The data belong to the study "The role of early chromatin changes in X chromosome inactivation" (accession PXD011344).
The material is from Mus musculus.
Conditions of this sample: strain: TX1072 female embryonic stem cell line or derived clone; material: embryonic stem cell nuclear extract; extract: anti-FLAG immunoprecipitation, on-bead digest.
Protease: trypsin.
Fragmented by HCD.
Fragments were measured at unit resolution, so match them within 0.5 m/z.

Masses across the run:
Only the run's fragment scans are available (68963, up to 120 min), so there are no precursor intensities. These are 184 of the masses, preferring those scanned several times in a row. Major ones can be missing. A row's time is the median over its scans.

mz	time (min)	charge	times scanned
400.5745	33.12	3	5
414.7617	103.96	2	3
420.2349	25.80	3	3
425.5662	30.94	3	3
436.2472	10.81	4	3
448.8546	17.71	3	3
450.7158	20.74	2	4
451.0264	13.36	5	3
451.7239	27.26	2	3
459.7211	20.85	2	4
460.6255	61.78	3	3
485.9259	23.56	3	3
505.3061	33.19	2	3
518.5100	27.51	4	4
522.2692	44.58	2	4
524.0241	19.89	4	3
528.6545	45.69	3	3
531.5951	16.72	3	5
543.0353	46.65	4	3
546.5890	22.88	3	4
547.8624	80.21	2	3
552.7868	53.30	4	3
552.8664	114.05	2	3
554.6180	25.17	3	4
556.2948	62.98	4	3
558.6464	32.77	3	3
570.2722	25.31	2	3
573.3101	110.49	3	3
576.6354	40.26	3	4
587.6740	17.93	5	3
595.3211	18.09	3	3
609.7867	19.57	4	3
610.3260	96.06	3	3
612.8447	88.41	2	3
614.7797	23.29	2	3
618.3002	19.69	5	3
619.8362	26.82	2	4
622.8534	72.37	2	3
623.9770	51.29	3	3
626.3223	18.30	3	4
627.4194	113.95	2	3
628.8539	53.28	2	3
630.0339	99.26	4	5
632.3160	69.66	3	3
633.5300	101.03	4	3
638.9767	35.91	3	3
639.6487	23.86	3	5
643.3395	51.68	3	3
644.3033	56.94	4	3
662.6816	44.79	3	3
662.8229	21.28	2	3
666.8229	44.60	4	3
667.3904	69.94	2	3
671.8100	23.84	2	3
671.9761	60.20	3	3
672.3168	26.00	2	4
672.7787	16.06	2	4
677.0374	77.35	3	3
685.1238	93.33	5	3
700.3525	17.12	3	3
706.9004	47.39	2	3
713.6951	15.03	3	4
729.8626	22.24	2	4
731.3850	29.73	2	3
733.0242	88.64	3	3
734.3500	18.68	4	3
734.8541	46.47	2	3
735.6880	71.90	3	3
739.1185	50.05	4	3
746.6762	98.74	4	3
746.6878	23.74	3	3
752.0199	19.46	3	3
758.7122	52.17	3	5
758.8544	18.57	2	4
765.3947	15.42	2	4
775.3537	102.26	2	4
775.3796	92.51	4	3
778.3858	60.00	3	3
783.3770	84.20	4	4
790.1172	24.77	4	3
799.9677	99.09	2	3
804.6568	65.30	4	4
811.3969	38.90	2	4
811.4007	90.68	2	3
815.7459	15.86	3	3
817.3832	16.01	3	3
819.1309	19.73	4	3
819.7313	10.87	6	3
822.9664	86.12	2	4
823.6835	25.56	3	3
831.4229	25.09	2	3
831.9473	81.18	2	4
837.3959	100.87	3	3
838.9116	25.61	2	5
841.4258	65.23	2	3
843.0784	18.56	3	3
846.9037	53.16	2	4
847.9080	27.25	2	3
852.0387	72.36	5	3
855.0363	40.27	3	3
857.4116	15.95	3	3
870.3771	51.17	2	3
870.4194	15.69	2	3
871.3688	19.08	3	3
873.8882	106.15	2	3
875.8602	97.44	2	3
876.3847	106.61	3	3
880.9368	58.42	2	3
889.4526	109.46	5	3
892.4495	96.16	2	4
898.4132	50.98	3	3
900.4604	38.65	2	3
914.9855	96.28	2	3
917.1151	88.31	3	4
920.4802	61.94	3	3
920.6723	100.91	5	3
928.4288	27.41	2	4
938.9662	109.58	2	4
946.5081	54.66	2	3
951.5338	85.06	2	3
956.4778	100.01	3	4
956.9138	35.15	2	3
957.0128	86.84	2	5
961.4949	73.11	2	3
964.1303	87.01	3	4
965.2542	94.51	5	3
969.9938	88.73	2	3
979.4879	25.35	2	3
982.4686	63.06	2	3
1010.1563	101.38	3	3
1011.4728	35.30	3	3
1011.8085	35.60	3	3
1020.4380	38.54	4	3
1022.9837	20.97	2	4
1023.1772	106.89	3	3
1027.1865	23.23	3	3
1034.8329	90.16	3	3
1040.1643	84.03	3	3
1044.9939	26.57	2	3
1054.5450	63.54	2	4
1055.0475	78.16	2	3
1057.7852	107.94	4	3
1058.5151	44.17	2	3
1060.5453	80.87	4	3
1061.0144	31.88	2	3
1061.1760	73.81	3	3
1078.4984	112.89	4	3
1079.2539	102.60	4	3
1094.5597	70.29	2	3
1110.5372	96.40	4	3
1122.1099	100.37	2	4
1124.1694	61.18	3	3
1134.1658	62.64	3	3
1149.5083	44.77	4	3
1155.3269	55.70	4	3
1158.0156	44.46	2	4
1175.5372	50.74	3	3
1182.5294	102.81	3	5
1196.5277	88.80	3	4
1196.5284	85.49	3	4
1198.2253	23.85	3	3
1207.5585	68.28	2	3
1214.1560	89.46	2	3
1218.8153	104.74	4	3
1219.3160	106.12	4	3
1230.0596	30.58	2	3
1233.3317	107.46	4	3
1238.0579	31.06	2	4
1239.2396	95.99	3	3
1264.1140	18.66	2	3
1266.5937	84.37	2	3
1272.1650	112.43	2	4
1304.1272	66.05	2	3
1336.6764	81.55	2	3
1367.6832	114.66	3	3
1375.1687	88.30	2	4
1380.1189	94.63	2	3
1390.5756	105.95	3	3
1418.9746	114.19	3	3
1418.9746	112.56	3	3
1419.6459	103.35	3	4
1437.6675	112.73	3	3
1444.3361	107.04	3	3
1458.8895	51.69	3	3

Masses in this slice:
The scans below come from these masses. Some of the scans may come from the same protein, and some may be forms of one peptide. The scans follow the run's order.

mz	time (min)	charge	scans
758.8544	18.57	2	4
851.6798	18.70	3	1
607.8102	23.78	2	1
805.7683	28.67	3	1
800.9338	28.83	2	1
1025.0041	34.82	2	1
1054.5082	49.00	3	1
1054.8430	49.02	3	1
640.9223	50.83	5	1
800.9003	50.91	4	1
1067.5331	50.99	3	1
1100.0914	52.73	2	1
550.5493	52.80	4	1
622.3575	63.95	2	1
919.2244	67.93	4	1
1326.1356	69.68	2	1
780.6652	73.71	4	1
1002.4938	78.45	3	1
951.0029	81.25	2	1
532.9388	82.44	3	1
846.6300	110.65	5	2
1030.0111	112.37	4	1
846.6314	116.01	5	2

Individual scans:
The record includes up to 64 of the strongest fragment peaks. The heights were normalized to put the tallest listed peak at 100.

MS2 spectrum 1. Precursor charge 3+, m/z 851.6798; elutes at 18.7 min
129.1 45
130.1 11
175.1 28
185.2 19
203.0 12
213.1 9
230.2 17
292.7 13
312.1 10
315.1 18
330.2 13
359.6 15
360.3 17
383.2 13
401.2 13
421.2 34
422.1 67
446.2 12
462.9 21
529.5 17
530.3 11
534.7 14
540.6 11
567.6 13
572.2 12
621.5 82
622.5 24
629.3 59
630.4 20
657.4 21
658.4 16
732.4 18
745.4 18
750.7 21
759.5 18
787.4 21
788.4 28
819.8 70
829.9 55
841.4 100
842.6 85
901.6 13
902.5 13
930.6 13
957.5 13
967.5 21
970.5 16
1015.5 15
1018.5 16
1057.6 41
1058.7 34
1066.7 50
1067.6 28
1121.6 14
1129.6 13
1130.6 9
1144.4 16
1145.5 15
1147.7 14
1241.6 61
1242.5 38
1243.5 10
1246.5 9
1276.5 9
First choice: TKGC[Dioxidation]NSDDNLCEPSSEPDGPYHR [good, 85%]
Source protein: Protein Daple (Ccdc88c, Q6VGS5)
Peak assignments: y7 841.4, y11(2+) 621.5, b4 422.1, y11 1241.6, y5 629.3, y19(2+) 1066.7, y9 1057.6, y11 M+1 1242.5, y9 M+1 1058.7, y7(2+) 421.2, y1 175.1, b9 967.5, y5 M+1 630.4, y5(2+) 315.1, b2 230.2, y9(2+) 529.5, y10 1144.4, y8 970.5, b21(2+) 1121.6, y4 572.2, y2 312.1, b2-NH3 213.1

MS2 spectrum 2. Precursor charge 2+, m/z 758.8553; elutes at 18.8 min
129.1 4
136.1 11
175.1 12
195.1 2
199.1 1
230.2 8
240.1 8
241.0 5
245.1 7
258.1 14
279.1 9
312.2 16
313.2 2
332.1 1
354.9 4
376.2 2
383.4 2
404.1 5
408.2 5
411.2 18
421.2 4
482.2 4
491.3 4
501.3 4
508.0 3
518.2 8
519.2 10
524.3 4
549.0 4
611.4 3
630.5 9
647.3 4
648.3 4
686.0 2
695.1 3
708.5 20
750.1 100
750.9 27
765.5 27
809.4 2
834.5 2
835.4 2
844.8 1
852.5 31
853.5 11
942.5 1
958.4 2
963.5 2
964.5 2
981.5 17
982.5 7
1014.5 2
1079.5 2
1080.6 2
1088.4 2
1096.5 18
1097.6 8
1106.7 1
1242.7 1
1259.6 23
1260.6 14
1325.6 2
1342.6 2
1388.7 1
First choice: QEYDESGPSIVHR [firm, 99%]
Source protein: Actin, cytoplasmic 1 (Actb, P60710) (or a close relative)
Peak assignments: prec-H2O(2+) 750.1, y8 852.5, y7 765.5, y11 1259.6, y6 708.5, y3 411.2, y10 1096.5, y9 981.5, y2 312.2, b2 258.1, y11 M+1 1260.6, y1 175.1, Imm-Y 136.1, y8 M+1 853.5, b4-NH3 519.2, y11(2+) 630.5, y10 M+1 1097.6, b2-H2O 240.1, a2 230.2, b4-H2O 518.2, y9 M+1 982.5, b3-NH3 404.1, b5-NH3 648.3, b3 421.2, y6(2+) 354.9, b5-H2O 647.3, y9(2+) 491.3, y4 524.3, y9-H2O(2+) 482.2, y10(2+) 549.0, y12(2+) 695.1, y5 611.4, y9-H2O 963.5, y7(2+) 383.4, b12-NH3 1325.6, y8-H2O 834.5, y10-NH3 1079.5, y10-NH3 M+1 1080.6, b12 1342.6, b7 809.4

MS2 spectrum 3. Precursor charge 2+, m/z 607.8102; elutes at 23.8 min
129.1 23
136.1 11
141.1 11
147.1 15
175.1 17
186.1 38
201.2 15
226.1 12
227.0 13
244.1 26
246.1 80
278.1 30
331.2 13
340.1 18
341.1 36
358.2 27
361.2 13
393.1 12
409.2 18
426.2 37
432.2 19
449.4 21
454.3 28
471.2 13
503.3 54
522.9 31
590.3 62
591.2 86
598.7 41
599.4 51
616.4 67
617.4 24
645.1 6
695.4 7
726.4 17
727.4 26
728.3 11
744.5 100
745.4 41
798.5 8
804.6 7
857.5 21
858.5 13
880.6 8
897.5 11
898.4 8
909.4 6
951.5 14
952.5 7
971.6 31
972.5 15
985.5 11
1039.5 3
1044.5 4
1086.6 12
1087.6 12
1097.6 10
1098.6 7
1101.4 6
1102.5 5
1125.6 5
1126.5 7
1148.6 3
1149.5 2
First choice: QDNIQLAADAR [firm, 99%]
Source protein: Protein Daple (Ccdc88c, Q6VGS5)
Peak assignments: y7 744.5, y2 246.1, y6 616.4, y5 503.3, y7 M+1 745.4, prec-H2O(2+) 598.7, b3-NH3 341.1, y9 971.6, b4-NH3 454.3, b3 358.2, b2 244.1, y7-NH3 727.4, y6 M+1 617.4, y8 857.5, y4 432.2, b3-H2O 340.1, y7-H2O 726.4, y1 175.1, y9 M+1 972.5, b9-H2O 951.5, b4 471.2, b2-NH3 227.0, y8 M+1 858.5, y3 361.2, y10 1086.6, b2-H2O 226.1, y7-NH3 M+1 728.3, b6-NH3 695.4

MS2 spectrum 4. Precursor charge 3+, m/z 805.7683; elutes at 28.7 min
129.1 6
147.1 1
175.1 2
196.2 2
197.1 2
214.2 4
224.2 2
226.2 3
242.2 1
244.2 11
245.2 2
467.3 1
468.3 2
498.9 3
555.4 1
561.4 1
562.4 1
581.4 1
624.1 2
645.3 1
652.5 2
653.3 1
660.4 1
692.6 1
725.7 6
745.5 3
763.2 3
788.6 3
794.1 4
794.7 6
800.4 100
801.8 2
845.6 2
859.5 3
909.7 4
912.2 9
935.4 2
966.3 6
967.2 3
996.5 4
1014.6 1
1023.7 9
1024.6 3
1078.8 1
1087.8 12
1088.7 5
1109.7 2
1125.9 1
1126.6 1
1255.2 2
First choice: QIKDLEQEKGHLHQAVWSLR [firm, 99%]
Source protein: Protein Daple (Ccdc88c, Q6VGS5)
Peak assignments: y18(2+) 1087.8, y17(2+) 1023.7, y18(3+) 725.7, y8 996.5, y15(2+) 909.7, a2 214.2, y7 859.5, y8(2+) 498.9, y19(3+) 763.2, b4-NH3 468.3, y11(2+) 652.5

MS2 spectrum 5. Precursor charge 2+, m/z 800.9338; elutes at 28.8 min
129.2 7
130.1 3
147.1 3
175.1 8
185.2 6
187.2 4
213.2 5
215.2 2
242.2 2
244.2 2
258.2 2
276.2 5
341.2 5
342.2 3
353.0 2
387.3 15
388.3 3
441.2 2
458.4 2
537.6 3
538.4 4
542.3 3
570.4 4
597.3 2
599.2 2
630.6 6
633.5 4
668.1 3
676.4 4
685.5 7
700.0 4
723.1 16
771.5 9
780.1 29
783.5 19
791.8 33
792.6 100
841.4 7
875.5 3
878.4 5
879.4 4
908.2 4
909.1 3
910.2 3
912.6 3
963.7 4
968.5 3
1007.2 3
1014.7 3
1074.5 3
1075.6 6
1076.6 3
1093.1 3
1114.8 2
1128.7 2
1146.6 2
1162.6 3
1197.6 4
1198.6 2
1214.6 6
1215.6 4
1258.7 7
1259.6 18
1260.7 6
First choice: ANRVERLEMDLVR [firm, 99%]
Source protein: Protein Daple (Ccdc88c, Q6VGS5)
Peak assignments: prec-H2O(2+) 791.8, y10 1259.6, y3 387.3, y1 175.1, y10 M+1 1260.7, b10 1214.6, b10 M+1 1215.6, b10-NH3 1197.6, b5 570.4, y5 633.5, a5 542.3, y7 875.5, b8 968.5, y3 M+1 388.3, b10-NH3 M+1 1198.6, b4 441.2

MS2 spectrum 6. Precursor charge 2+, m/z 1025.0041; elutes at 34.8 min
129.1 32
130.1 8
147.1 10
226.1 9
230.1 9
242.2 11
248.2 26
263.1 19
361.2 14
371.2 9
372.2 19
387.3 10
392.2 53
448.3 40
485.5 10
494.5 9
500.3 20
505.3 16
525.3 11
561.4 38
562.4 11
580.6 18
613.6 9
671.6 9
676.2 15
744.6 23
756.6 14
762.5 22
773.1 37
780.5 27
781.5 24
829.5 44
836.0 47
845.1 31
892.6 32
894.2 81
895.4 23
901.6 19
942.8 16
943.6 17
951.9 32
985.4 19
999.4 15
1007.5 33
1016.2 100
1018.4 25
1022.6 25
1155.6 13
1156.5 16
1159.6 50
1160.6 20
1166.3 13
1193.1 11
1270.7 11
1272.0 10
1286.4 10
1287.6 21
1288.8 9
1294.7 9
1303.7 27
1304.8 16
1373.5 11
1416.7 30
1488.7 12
First choice: FDELKEQHQSMDISLTK [firm, 99%]
Source protein: Protein Daple (Ccdc88c, Q6VGS5)
Peak assignments: prec-H2O(2+) 1016.2, y15(2+) 894.2, b3 392.2, y10 1159.6, y14(2+) 829.5, y4 448.3, y5 561.4, y13(2+) 773.1, y1-H2O 129.1, y16(2+) or b16(2+) 951.9, b14(2+) 845.1, y12 1416.7, y2 248.2, y9 1022.6, b6 762.5, y11 1287.6, y10 M+1 1160.6, b2 263.1, b15(2+) 901.6, y10(2+) 580.6, b4 505.3, y3 361.2, b9 1155.6, b12 1488.7, y5 M+1 562.4, y1 147.1, y2-H2O 230.1

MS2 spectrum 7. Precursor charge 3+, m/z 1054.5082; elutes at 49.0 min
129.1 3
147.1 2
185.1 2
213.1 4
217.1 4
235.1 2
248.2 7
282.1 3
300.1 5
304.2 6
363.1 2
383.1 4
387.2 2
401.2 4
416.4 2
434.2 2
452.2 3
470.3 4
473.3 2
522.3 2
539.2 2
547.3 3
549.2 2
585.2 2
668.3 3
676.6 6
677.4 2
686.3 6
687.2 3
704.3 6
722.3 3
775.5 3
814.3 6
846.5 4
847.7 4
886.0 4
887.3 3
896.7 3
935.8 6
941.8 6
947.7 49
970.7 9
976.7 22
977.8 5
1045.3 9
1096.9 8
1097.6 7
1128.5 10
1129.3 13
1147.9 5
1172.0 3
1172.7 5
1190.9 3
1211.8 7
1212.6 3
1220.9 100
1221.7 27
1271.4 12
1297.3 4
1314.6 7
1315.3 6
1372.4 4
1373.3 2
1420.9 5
First choice: FSSPDSTPSPTSSLSSEDKQHLAVELADTK [firm, 99%]
Source protein: Protein Daple (Ccdc88c, Q6VGS5)
Peak assignments: y23(2+) 1220.9, y27(3+) 947.7, y28(3+) 976.7, y24(2+) 1271.4, y21(2+) 1128.5, y28-H2O(3+) 970.7, y10 1096.9, y2 248.2, y6 676.6, y27(2+) 1420.9, y26(2+) 1372.4, y16(2+) 886.0, b7 722.3, y5 547.3, y7 775.5, b18-H2O(2+) 896.7, y6 M+1 677.4, y4-H2O 416.4, b2 235.1

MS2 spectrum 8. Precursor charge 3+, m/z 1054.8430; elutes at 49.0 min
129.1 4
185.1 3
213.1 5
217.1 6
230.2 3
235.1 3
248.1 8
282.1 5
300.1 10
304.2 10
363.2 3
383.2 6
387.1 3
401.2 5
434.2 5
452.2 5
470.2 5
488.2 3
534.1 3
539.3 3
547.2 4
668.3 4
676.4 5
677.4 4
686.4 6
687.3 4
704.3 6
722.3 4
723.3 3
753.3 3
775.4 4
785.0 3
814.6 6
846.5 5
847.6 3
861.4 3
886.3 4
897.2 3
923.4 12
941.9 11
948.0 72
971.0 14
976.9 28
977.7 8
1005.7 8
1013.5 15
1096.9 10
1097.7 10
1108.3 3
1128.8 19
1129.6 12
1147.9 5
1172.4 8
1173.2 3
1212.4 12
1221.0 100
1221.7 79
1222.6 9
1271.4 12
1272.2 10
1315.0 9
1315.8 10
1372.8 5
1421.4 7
First choice: FSSPDSTPSPTSSLSSEDKQHLAVELADTK as its M+1 isotope [tentative, 55%]; or FSSPDSTPSPTSSLSSEDKQ[Deamidated]HLAVELADTK [speculative, 30%]
Deamidation and a 13C precursor both add about 1 Da.
Source protein: Protein Daple (Ccdc88c, Q6VGS5)
Peak assignments, taking the likeliest candidate: y23(2+) 1221.0, y27(3+) 948.0, y18-H2O(2+) or y28(3+) 976.9, y21(2+) 1128.8, y24(2+) 1271.4, y10 1096.9, b3-H2O 304.2, y25(2+) 1315.0, y2 248.1, y29(3+) 1005.7, y22(2+) 1172.4, b7-H2O 704.3, b2-H2O 217.1, y6 676.4, y8 846.5, b4-H2O 401.2, y4 434.2, y1-H2O 129.1, y5 547.2, b7 722.3, y16(2+) 886.3, y7 775.4, y8 M+1 847.6, y3 363.2, y2-H2O 230.2, b5 534.1, b2 235.1

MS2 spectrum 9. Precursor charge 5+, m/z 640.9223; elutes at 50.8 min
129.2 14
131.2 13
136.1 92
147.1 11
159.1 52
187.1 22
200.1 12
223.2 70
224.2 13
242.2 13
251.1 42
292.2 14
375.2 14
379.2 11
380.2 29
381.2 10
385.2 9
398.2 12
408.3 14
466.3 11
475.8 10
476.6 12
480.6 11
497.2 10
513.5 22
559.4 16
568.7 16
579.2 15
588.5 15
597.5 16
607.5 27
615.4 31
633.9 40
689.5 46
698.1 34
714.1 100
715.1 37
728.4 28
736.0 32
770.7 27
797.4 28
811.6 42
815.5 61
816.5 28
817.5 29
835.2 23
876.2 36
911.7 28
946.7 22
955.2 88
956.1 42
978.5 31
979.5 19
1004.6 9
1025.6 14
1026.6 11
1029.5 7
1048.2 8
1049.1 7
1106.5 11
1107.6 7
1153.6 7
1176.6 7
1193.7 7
First choice: SERLELSYQSVSAENLQLQHSLESSTHK [firm, 99%]
Source protein: Protein Daple (Ccdc88c, Q6VGS5)
Peak assignments: Imm-Y 136.1, y17(2+) 955.2, b7 815.5, y14(2+) 811.6, y11(2+) 633.9, y15(2+) 876.2, y12(2+) 698.1, b8 978.5, b5 615.4, b7-H2O 797.4, b7 M+1 816.5, y16(2+) 911.7, b6 728.4, y9(2+) 513.5, b3(2+) 187.1, b8 M+1 979.5, y5 559.4, y1-H2O 129.2, b7(2+) 408.3, y9 1025.6, y1 147.1, b9 1106.5, y3 385.2, y18(2+) 1004.6, y19(2+) 1048.2, b9 M+1 1107.6, y10 1153.6, b10-NH3 1176.6

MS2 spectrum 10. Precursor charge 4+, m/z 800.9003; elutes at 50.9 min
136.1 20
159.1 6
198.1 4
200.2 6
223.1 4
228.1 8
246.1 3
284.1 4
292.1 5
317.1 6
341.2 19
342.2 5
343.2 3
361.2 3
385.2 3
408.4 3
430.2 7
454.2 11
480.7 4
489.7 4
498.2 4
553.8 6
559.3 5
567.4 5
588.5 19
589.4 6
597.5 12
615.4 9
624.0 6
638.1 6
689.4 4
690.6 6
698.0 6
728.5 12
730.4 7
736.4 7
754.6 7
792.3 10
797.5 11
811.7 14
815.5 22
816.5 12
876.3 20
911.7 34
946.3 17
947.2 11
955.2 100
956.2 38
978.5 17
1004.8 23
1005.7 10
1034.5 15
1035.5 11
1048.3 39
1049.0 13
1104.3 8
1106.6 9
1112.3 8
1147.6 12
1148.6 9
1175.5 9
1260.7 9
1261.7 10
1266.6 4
The same neutral mass as scan 9, in a different charge state and at about the same time. The peaks in common include scan 9's y5, y12(2+), y14(2+), y15(2+), y16(2+), y17(2+), y18(2+) and y19(2+).
First choice: SERLELSYQSVSAENLQLQHSLESSTHK [firm, 99%]
Source protein: Protein Daple (Ccdc88c, Q6VGS5)
Peak assignments: y17(2+) 955.2, y19(2+) 1048.3, y16(2+) 911.7, y18(2+) 1004.8, b7 815.5, Imm-Y 136.1, y15(2+) 876.3, b8 978.5, y17-H2O(2+) 946.3, y14(2+) 811.7, b6 728.5, b7 M+1 816.5, b10(2+) or b5-H2O 597.5, b7-H2O 797.5, y4-H2O 454.2, b9 1106.6, b10-H2O 1175.5, b5 615.4, y20(2+) 1112.3, y13(2+) 754.6, y12(2+) 698.0, b12(2+) 690.6, b9(2+) 553.8, y5 559.3, y11 1266.6, y2 284.1, y3 385.2, b7(2+) 408.4

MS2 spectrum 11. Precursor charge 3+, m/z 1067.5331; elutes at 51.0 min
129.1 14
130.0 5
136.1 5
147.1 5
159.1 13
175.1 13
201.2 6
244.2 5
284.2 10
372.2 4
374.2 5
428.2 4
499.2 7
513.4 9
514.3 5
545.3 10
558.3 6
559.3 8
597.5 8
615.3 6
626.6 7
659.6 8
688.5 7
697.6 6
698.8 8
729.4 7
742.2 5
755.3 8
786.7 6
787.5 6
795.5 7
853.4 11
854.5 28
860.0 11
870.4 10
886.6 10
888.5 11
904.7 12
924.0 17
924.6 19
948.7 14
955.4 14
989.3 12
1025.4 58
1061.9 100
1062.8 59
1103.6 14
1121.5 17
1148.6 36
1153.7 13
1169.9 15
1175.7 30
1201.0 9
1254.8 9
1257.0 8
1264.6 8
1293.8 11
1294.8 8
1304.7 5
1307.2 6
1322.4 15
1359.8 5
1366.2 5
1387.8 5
The same neutral mass as scan 9, in a different charge state and at about the same time. Recurring here: that scan's b5, y1, y5, y9, y9(2+), y10 and y17(2+).
First choice: SERLELSYQSVSAENLQLQHSLESSTHK [good, 90%]
Source protein: Protein Daple (Ccdc88c, Q6VGS5)
Peak assignments: prec-H2O(3+) 1061.9, y9 1025.4, b10-H2O 1175.7, y17(2+) 955.4, y1-H2O 129.1, y10 1153.7, y8 888.5, y23(2+) 1293.8, y8-H2O 870.4, y2 284.2, y9(2+) 513.4, b21(2+) 1201.0, y5 559.3, b22(2+) 1257.0, y6 688.5, b5 615.3, a7 787.5, y1 147.1, Imm-Y 136.1

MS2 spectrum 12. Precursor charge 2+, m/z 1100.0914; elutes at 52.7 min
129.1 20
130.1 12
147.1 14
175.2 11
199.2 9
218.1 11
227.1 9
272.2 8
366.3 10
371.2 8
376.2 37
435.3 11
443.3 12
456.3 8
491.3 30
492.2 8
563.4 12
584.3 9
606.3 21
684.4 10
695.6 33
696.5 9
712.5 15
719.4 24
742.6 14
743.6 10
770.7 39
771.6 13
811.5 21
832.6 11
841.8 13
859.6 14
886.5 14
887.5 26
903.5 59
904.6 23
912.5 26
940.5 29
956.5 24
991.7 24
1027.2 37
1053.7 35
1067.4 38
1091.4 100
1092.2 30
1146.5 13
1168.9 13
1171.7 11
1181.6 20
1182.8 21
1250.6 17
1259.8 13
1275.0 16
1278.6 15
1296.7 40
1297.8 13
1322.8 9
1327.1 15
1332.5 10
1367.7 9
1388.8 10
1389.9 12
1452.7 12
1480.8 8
First choice: RLWQQVELKDAILDDSAAK [firm, 99%]
Source protein: Protein Daple (Ccdc88c, Q6VGS5)
Peak assignments: prec-H2O(2+) 1091.4, y9 903.5, b10 1296.7, y4 376.2, b18(2+) 1027.2, b8 1053.7, y5 491.3, b7 940.5, a7 912.5, y7 719.4, b17(2+) 991.7, y9 M+1 904.6, b6 811.5, y6 606.3, b9 1181.6, a1 or y1-H2O 129.1, b5 712.5, y1 147.1, y9-NH3 886.5, y12 1259.8, y11 1146.5, b10 M+1 1297.8, y2 218.1, y8 832.6, a5 684.4, y13 1388.8, b4 584.3, b11 1367.7, y5 M+1 492.2, y3-NH3 272.2, b3 456.3, b12 1480.8

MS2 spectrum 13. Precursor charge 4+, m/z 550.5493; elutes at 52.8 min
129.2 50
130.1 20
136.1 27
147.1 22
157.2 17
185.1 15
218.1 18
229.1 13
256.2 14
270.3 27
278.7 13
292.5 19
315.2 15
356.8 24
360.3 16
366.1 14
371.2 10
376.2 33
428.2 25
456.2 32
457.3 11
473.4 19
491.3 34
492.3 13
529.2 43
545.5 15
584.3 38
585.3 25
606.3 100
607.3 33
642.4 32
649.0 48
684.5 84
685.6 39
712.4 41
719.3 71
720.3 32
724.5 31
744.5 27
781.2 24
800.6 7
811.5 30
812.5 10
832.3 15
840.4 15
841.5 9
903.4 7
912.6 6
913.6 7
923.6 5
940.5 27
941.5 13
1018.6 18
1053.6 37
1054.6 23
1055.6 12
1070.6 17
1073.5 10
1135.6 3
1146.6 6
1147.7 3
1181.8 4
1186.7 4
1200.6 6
The same neutral mass as scan 12, in a different charge state and at about the same time. The peaks in common include scan 12's y2, y4, y5, y6, y7, y8, y9 and y11.
First choice: RLWQQVELKDAILDDSAAK [firm, 99%]
Source protein: Protein Daple (Ccdc88c, Q6VGS5)
Peak assignments: y6 606.3, b11(2+) 684.5, y7 719.3, a1 or y1-H2O 129.2, b10(2+) 649.0, b5 712.4, b4 584.3, b8 1053.6, y5 491.3, y6 M+1 607.3, y4 376.2, y7 M+1 720.3, b3 456.2, b6 811.5, b2 270.3, b7 940.5, y14(2+) 744.5, a3 428.2, b5(2+) 356.8, b8 M+1 1054.6, y1 147.1, y2 218.1, y10 1018.6, y7(2+) 360.3, y8 832.3, y5 M+1 492.3, b7 M+1 941.5, b3 M+1 457.3, b6 M+1 812.5, y9 903.4, y11 1146.6, b7-NH3 923.6, b9 1181.8, y11 M+1 1147.7

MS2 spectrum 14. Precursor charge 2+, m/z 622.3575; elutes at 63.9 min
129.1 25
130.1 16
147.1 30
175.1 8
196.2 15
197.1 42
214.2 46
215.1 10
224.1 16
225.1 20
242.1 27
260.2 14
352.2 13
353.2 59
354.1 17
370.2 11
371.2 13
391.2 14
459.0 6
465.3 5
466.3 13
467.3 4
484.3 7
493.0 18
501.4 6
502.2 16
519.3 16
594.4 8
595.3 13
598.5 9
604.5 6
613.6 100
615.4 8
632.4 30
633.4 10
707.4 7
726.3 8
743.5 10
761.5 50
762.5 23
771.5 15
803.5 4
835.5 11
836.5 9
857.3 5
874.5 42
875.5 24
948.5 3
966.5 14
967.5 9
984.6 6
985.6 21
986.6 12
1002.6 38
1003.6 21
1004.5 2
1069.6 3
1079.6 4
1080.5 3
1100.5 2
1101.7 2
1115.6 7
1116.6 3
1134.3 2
First choice: QLQIELQMIK [firm, 99%]
Source protein: Protein Daple (Ccdc88c, Q6VGS5)
Peak assignments: prec-H2O(2+) 613.6, b3-NH3 353.2, y6 761.5, a2 214.2, y7 874.5, y8 1002.6, y1 147.1, y5 632.4, b2 242.1, y1-H2O 129.1, y7 M+1 875.5, y6 M+1 762.5, y8 M+1 1003.6, y8-NH3 985.6, b2-NH3 225.1, b3-NH3 M+1 354.1, y4 519.3, b2-H2O 224.1, y4-NH3 or y8(2+) 502.2, b8-H2O 966.5, y2 260.2, y3 391.2, b4-NH3 466.3, b5-NH3 595.3, b3-H2O 352.2, y8-NH3 M+1 986.6, b7-H2O 835.5, b3 370.2, y5 M+1 633.4, y6-H2O 743.5, y5-NH3 615.4, b5-H2O 594.4, b6-H2O 707.4, y9 1115.6, y4-H2O 501.4, b4-H2O 465.3, b4-NH3 M+1 467.3, b9-H2O 1079.6, a9 1069.6, y9 M+1 1116.6

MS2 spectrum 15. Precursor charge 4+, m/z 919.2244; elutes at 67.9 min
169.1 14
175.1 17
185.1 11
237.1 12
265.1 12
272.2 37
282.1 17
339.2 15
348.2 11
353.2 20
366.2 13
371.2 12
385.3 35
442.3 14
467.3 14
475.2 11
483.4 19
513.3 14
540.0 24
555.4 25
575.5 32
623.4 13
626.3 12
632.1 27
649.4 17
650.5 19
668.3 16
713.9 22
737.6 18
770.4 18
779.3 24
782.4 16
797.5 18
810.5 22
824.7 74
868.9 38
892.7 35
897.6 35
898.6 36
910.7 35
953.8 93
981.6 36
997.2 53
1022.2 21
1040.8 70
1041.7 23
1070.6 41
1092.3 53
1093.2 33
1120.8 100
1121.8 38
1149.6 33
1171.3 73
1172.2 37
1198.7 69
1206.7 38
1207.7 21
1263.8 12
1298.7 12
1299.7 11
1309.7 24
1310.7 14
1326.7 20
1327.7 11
First choice: LAPLQQSATAPALATGCSSGSNPQIQHFSPTVAPAVR [firm, 99%]
Source protein: Protein Daple (Ccdc88c, Q6VGS5)
Peak assignments: y22(2+) 1120.8, y18(2+) 953.8, y15(2+) 824.7, y23(2+) 1171.3, y20(2+) 1040.8, y21(2+) 1092.3, y19(2+) 997.2, y24(2+) 1206.7, y27(3+) 898.6, b10 981.6, y9 897.6, b9 910.7, b12 1149.6, b13(2+) 632.1, y12 1309.7, b11(2+) 540.0, y8 810.5, b3 282.1, y1 175.1, y5 513.3, y12 M+1 1310.7, y4 442.3, a6 623.4, y26(2+) 1298.7, b2 185.1

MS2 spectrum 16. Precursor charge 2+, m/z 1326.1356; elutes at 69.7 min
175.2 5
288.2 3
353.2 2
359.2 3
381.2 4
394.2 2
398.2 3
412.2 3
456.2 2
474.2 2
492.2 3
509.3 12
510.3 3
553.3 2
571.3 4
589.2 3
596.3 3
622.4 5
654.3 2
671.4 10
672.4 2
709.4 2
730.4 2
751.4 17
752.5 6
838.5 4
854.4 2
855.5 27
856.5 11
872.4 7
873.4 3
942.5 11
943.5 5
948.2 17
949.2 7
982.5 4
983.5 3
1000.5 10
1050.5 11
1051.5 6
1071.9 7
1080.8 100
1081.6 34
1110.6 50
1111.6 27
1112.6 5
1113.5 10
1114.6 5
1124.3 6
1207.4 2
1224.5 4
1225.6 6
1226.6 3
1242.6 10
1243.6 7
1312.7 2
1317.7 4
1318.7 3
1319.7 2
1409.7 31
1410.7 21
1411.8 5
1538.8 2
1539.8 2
First choice: STTDSPPWQLEPSDPASPSPSQALR [firm, 99%]
Source protein: Protein Daple (Ccdc88c, Q6VGS5)
Peak assignments: y20(2+) 1080.8, y11 1110.6, y14 1409.7, y8 855.5, y11 M+1 1111.6, y14 M+1 1410.7, y9 942.5, y8 M+1 856.5, b10 1113.5, y6 671.4, b11 1242.6, b9 1000.5, b11 M+1 1243.6, b8 872.4, y21(2+) 1124.3, y9 M+1 943.5, b10 M+1 1114.6, y1 175.2, y8-NH3 838.5, b9-H2O 982.5, b11-H2O 1224.5, b6-H2O 571.3, b8 M+1 873.4, b6 589.2, y3 359.2, b5 492.2, y2 288.2, b8-H2O 854.4, y15 1538.8, y6 M+1 672.4, b5-H2O 474.2, y13 1312.7, y15 M+1 1539.8, y6-NH3 654.3

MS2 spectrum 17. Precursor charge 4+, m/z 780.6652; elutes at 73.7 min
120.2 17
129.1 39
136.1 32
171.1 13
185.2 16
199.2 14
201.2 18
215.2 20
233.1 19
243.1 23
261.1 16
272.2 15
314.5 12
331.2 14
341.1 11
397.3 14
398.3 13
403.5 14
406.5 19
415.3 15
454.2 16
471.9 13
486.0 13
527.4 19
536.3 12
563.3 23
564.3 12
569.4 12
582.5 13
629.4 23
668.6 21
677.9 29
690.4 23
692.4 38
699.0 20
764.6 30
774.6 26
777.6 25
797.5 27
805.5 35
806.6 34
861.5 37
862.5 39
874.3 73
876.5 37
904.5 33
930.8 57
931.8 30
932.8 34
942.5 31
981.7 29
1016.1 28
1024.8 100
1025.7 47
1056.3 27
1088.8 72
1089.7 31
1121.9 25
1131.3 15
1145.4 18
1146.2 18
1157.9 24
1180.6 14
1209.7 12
First choice: LEKENQSLQSTIQGLRDTSLALEESSLK as its M+2 isotope [good, 85%]
Source protein: Protein Daple (Ccdc88c, Q6VGS5)
Peak assignments: y19(2+) 1024.8, y16(2+) 874.3, y20(2+) 1088.8, y17(2+) 930.8, y1-H2O 129.1, y6 692.4, y8 876.5, y7 805.5, b16-H2O(2+) 904.5, b8 942.5, b19-H2O(2+) 1056.3, b20(2+) 1121.9, b2 243.1, y5 563.3, a2 215.2, y21(2+) 1145.4, b7(2+) 415.3, y7(2+) 403.5, b8(2+) 471.9

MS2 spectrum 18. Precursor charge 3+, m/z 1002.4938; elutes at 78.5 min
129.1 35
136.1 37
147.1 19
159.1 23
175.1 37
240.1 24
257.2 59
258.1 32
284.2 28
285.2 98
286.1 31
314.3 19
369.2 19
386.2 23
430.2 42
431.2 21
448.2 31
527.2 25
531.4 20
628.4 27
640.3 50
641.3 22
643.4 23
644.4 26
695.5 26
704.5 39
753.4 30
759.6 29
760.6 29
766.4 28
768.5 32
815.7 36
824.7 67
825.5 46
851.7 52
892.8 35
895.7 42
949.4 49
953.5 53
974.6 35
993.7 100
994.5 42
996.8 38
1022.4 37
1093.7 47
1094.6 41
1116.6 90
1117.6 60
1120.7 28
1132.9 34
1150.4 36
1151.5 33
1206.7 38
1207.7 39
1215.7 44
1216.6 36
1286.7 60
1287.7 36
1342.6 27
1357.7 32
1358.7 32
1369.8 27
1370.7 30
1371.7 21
First choice: EAEHEGLQQQQEQLAAVYEALLQDHK [firm, 99%]
Source protein: Protein Daple (Ccdc88c, Q6VGS5)
Peak assignments: y9 1116.6, y7 or b14(2+) 824.7, y9 M+1 1117.6, y11 1286.7, y8 953.5, y5 or b11(2+) 640.3, y10 1215.7, b12(2+) 704.5, prec-H2O(3+) 996.8, Imm-Y 136.1, b9 1022.4, b10 1150.4, y10 M+1 1216.6, y11 M+1 1287.7, y1-H2O 129.1, y23(3+) 892.8, b10 M+1 1151.5, y12 1357.7, b13(2+) 768.5, y12 M+1 1358.7, y6 753.4, b13-H2O(2+) 759.6, y19(2+) 1120.7, b7 766.4, y2 284.2, b12-H2O(2+) 695.5, y4 527.2, y1 147.1

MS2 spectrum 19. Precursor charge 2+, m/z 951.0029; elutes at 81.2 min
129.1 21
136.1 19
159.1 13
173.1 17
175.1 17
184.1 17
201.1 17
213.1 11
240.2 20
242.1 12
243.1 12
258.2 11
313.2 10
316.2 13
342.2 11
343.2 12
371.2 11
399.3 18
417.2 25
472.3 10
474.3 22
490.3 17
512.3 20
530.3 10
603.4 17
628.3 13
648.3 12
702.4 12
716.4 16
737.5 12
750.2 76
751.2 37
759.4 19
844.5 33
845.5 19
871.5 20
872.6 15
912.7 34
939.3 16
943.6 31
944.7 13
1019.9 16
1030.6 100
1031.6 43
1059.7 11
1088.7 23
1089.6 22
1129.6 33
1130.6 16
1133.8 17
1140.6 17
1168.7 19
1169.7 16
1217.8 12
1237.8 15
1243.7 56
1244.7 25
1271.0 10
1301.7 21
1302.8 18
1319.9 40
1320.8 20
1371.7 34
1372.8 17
First choice: SLDTLQNVSVQLEGLER [firm, 98%]
Source protein: Protein Daple (Ccdc88c, Q6VGS5)
Peak assignments: y9 1030.6, y11 1243.7, y9 M+1 1031.6, y12 1371.7, y7 844.5, y10 1129.6, y8 943.6, y11 M+1 1244.7, y3 or b4 417.2, y4 474.3, b8 871.5, b5-H2O 512.3, y7 M+1 845.5, y3-H2O or b4-H2O 399.3, y12 M+1 1372.8, y1 175.1, b2 201.1, y5 603.4, a2 173.1, y6 716.4, y10 M+1 1130.6, y8 M+1 944.7, b3 316.2, b5 530.3, y8(2+) 472.3

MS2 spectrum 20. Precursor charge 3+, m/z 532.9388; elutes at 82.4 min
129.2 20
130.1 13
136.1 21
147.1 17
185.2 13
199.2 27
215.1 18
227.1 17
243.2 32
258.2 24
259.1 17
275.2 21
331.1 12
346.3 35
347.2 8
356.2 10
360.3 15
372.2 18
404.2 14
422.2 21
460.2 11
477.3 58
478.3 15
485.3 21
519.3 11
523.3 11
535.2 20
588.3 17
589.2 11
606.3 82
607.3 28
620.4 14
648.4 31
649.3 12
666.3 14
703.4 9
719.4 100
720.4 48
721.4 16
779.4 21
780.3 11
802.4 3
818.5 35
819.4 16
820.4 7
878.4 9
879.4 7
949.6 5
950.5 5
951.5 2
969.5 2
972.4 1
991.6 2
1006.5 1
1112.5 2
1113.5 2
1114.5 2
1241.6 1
First choice: LLEEYMVLEMAQK [firm, 99%]
Source protein: Protein Daple (Ccdc88c, Q6VGS5)
Peak assignments: y6 719.4, y5 606.3, y4 477.3, y6 M+1 720.4, y3 346.3, y7 818.5, b4(2+) 243.2, b5 648.4, y5 M+1 607.3, a2 199.2, y2-NH3 258.2, y2 275.2, b6 779.4, Imm-Y 136.1, b4 485.3, y1-H2O 129.2, y5-H2O 588.3, b2 227.1, y1 147.1, y7 M+1 819.4, y4 M+1 478.3, y6(2+) 360.3, a5 620.4, b5 M+1 649.3, y4-NH3 460.2, b6 M+1 780.3, b3 356.2, b7 878.4, y8 949.6, y9 1112.5, b8 991.6, y10 1241.6

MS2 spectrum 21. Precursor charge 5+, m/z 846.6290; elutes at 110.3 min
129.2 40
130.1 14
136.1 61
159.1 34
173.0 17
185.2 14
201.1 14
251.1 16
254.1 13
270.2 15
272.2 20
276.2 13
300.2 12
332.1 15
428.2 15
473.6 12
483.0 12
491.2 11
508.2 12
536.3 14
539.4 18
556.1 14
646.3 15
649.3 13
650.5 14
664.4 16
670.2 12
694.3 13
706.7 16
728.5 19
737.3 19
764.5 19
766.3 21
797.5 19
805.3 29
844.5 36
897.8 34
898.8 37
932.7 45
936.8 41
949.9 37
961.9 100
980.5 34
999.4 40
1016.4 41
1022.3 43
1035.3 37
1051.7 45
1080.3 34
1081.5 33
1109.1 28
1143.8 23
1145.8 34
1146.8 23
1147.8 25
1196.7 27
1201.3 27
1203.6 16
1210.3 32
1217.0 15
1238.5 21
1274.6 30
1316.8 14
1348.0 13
First choice: YSVWIGGSILASLSTFQQMWISKQEYDESGPSIVHRK as its M+1 isotope [fair, 65%]; or YSVWIGGSILASLSTFQQMWISKQ[Deamidated]EYDESGPSIVHRK [speculative, 10%]; or YSVWIGGSILASLSTFQQ[Deamidated]MWISKQEYDESGPSIVHRK [speculative, 10%]
Source protein: Actin, cytoplasmic 1 (Actb, P60710) (or a close relative)
Peak assignments, taking the likeliest candidate: Imm-Y 136.1, y27(3+) 1051.7, y1-H2O 129.2, b19(2+) 1035.3, y22(3+) 898.8, y19(2+) 1145.8, y9 980.5, Imm-W 159.1, y18(2+) 1080.3, y4 539.4, b2 251.1, b3-H2O 332.1, y4(2+) 270.2, b4 536.3, y12(2+) 694.3, b5 649.3, a4 508.2

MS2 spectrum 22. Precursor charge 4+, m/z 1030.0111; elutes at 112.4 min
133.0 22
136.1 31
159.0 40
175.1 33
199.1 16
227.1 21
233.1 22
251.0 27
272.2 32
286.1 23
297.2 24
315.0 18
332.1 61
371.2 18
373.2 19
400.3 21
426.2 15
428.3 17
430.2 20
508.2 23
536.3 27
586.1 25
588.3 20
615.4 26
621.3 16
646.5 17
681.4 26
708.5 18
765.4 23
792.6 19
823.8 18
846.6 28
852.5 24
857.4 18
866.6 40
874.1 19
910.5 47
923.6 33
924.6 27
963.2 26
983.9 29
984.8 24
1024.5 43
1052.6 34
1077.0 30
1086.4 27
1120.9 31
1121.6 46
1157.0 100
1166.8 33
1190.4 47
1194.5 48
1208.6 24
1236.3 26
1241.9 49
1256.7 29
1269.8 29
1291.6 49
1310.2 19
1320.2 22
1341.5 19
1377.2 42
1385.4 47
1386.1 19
First choice: YSVWIGGSILASLSTFQQM[Oxidation]WISKQEYDESGPSIVHR as its M+1 isotope [fair, 80%]; or YSVWIGGSILASLSTFQQM[Oxidation]WISKQ[Deamidated]EYDESGPSIVHR [speculative, 5%]
Deamidation and a 13C precursor both add about 1 Da.
Source protein: Actin, cytoplasmic 1 (Actb, P60710) (or a close relative)
Peak assignments, taking the likeliest candidate: b3-H2O 332.1, y21(2+) 1291.6, y32(3+) 1194.5, y23(2+) 1385.4, y15(2+) 866.6, Imm-W 159.0, y1 175.1, Imm-Y 136.1, b2 251.0, b4 536.3, y8 852.5, y20-H2O(2+) 1208.6, a4 508.2, y7 765.4, b2-H2O 233.1, y22(2+) 1341.5, y6 708.5

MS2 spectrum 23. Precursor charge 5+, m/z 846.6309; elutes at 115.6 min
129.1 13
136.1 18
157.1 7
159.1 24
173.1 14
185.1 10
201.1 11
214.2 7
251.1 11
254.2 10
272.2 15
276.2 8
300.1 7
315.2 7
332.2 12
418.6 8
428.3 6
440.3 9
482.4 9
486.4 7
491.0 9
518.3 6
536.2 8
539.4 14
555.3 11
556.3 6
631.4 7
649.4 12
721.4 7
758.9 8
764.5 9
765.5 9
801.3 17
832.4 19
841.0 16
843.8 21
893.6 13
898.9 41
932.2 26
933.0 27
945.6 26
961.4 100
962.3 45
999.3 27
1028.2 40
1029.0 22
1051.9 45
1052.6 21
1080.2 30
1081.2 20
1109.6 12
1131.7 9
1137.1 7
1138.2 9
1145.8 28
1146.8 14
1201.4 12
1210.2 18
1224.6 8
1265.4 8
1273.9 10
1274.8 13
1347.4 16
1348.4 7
First choice: YSVWIGGSILASLSTFQQMWISKQEYDESGPSIVHRK as its M+1 isotope [good, 85%]
Source protein: Actin, cytoplasmic 1 (Actb, P60710) (or a close relative)
Peak assignments: y24(3+) or b18-H2O(2+) 961.4, y27(3+) 1051.9, y22(3+) 898.9, y26(3+) 1028.2, y18(2+) 1080.2, y19(2+) 1145.8, y23(3+) 932.2, b9-H2O 945.6, Imm-W 159.1, b8-H2O 832.4, Imm-Y 136.1, y22(2+) 1347.4, y4 539.4, y8 893.6, y1-H2O 129.1, b3-H2O 332.2, b5 649.4, y10 1109.6, y10(2+) 555.3, b2 251.1, y21(2+) 1273.9, y9(2+) 491.0, y3 440.3, y11 1224.6, b4 536.2, y13(2+) 758.9, b5-H2O 631.4, y6-H2O 721.4, b4-H2O 518.3

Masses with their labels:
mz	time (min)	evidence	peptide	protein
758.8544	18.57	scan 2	QEYDESGPSIVHR	Actb (or a close relative)
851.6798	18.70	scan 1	TKGC[Dioxidation]NSDDNLCEPSSEPDGPYHR	Ccdc88c
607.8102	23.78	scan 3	QDNIQLAADAR	Ccdc88c
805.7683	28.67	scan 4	QIKDLEQEKGHLHQAVWSLR	Ccdc88c
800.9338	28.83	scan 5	ANRVERLEMDLVR	Ccdc88c
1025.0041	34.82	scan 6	FDELKEQHQSMDISLTK	Ccdc88c
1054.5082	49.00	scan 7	FSSPDSTPSPTSSLSSEDKQHLAVELADTK	Ccdc88c
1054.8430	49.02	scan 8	FSSPDSTPSPTSSLSSEDKQHLAVELADTK as its M+1 isotope (uncertain)	Ccdc88c
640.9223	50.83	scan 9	SERLELSYQSVSAENLQLQHSLESSTHK	Ccdc88c
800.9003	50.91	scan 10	SERLELSYQSVSAENLQLQHSLESSTHK	Ccdc88c
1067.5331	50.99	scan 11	SERLELSYQSVSAENLQLQHSLESSTHK	Ccdc88c
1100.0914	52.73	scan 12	RLWQQVELKDAILDDSAAK	Ccdc88c
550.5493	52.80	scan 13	RLWQQVELKDAILDDSAAK	Ccdc88c
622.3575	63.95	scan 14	QLQIELQMIK	Ccdc88c
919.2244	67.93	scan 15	LAPLQQSATAPALATGCSSGSNPQIQHFSPTVAPAVR	Ccdc88c
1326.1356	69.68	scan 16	STTDSPPWQLEPSDPASPSPSQALR	Ccdc88c
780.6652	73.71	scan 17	LEKENQSLQSTIQGLRDTSLALEESSLK as its M+2 isotope	Ccdc88c
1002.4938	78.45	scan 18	EAEHEGLQQQQEQLAAVYEALLQDHK	Ccdc88c
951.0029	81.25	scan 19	SLDTLQNVSVQLEGLER	Ccdc88c
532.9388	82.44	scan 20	LLEEYMVLEMAQK	Ccdc88c
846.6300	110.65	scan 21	YSVWIGGSILASLSTFQQMWISKQEYDESGPSIVHRK as its M+1 isotope (modification uncertain)	Actb (or a close relative)
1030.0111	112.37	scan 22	YSVWIGGSILASLSTFQQM[Oxidation]WISKQEYDESGPSIVHR as its M+1 isotope (uncertain)	Actb (or a close relative)
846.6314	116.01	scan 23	YSVWIGGSILASLSTFQQMWISKQEYDESGPSIVHRK as its M+1 isotope	Actb (or a close relative)

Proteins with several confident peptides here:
- Scans 1, 3, 4, 5, 6, 7, 8, 9, 10, 11, 12, 13, 14, 15, 16, 17, 18, 19 and 20: 15 peptides of Protein Daple (Ccdc88c, Q6VGS5). These scans cover residues 231-260, 296-306, 322-334, 411-423, 468-495, 555-574, 678-694, 751-778, 840-858, 987-996, 1138-1163, 1291-1307, 1419-1443, 1533-1555 and 1883-1919 of its 2009 residues.
- Scans 2, 21, 22 and 23: 3 peptides of Actin, cytoplasmic 1 (Actb, P60710). These scans cover residues 337-373 of its 375 residues. Each could also come from a close relative.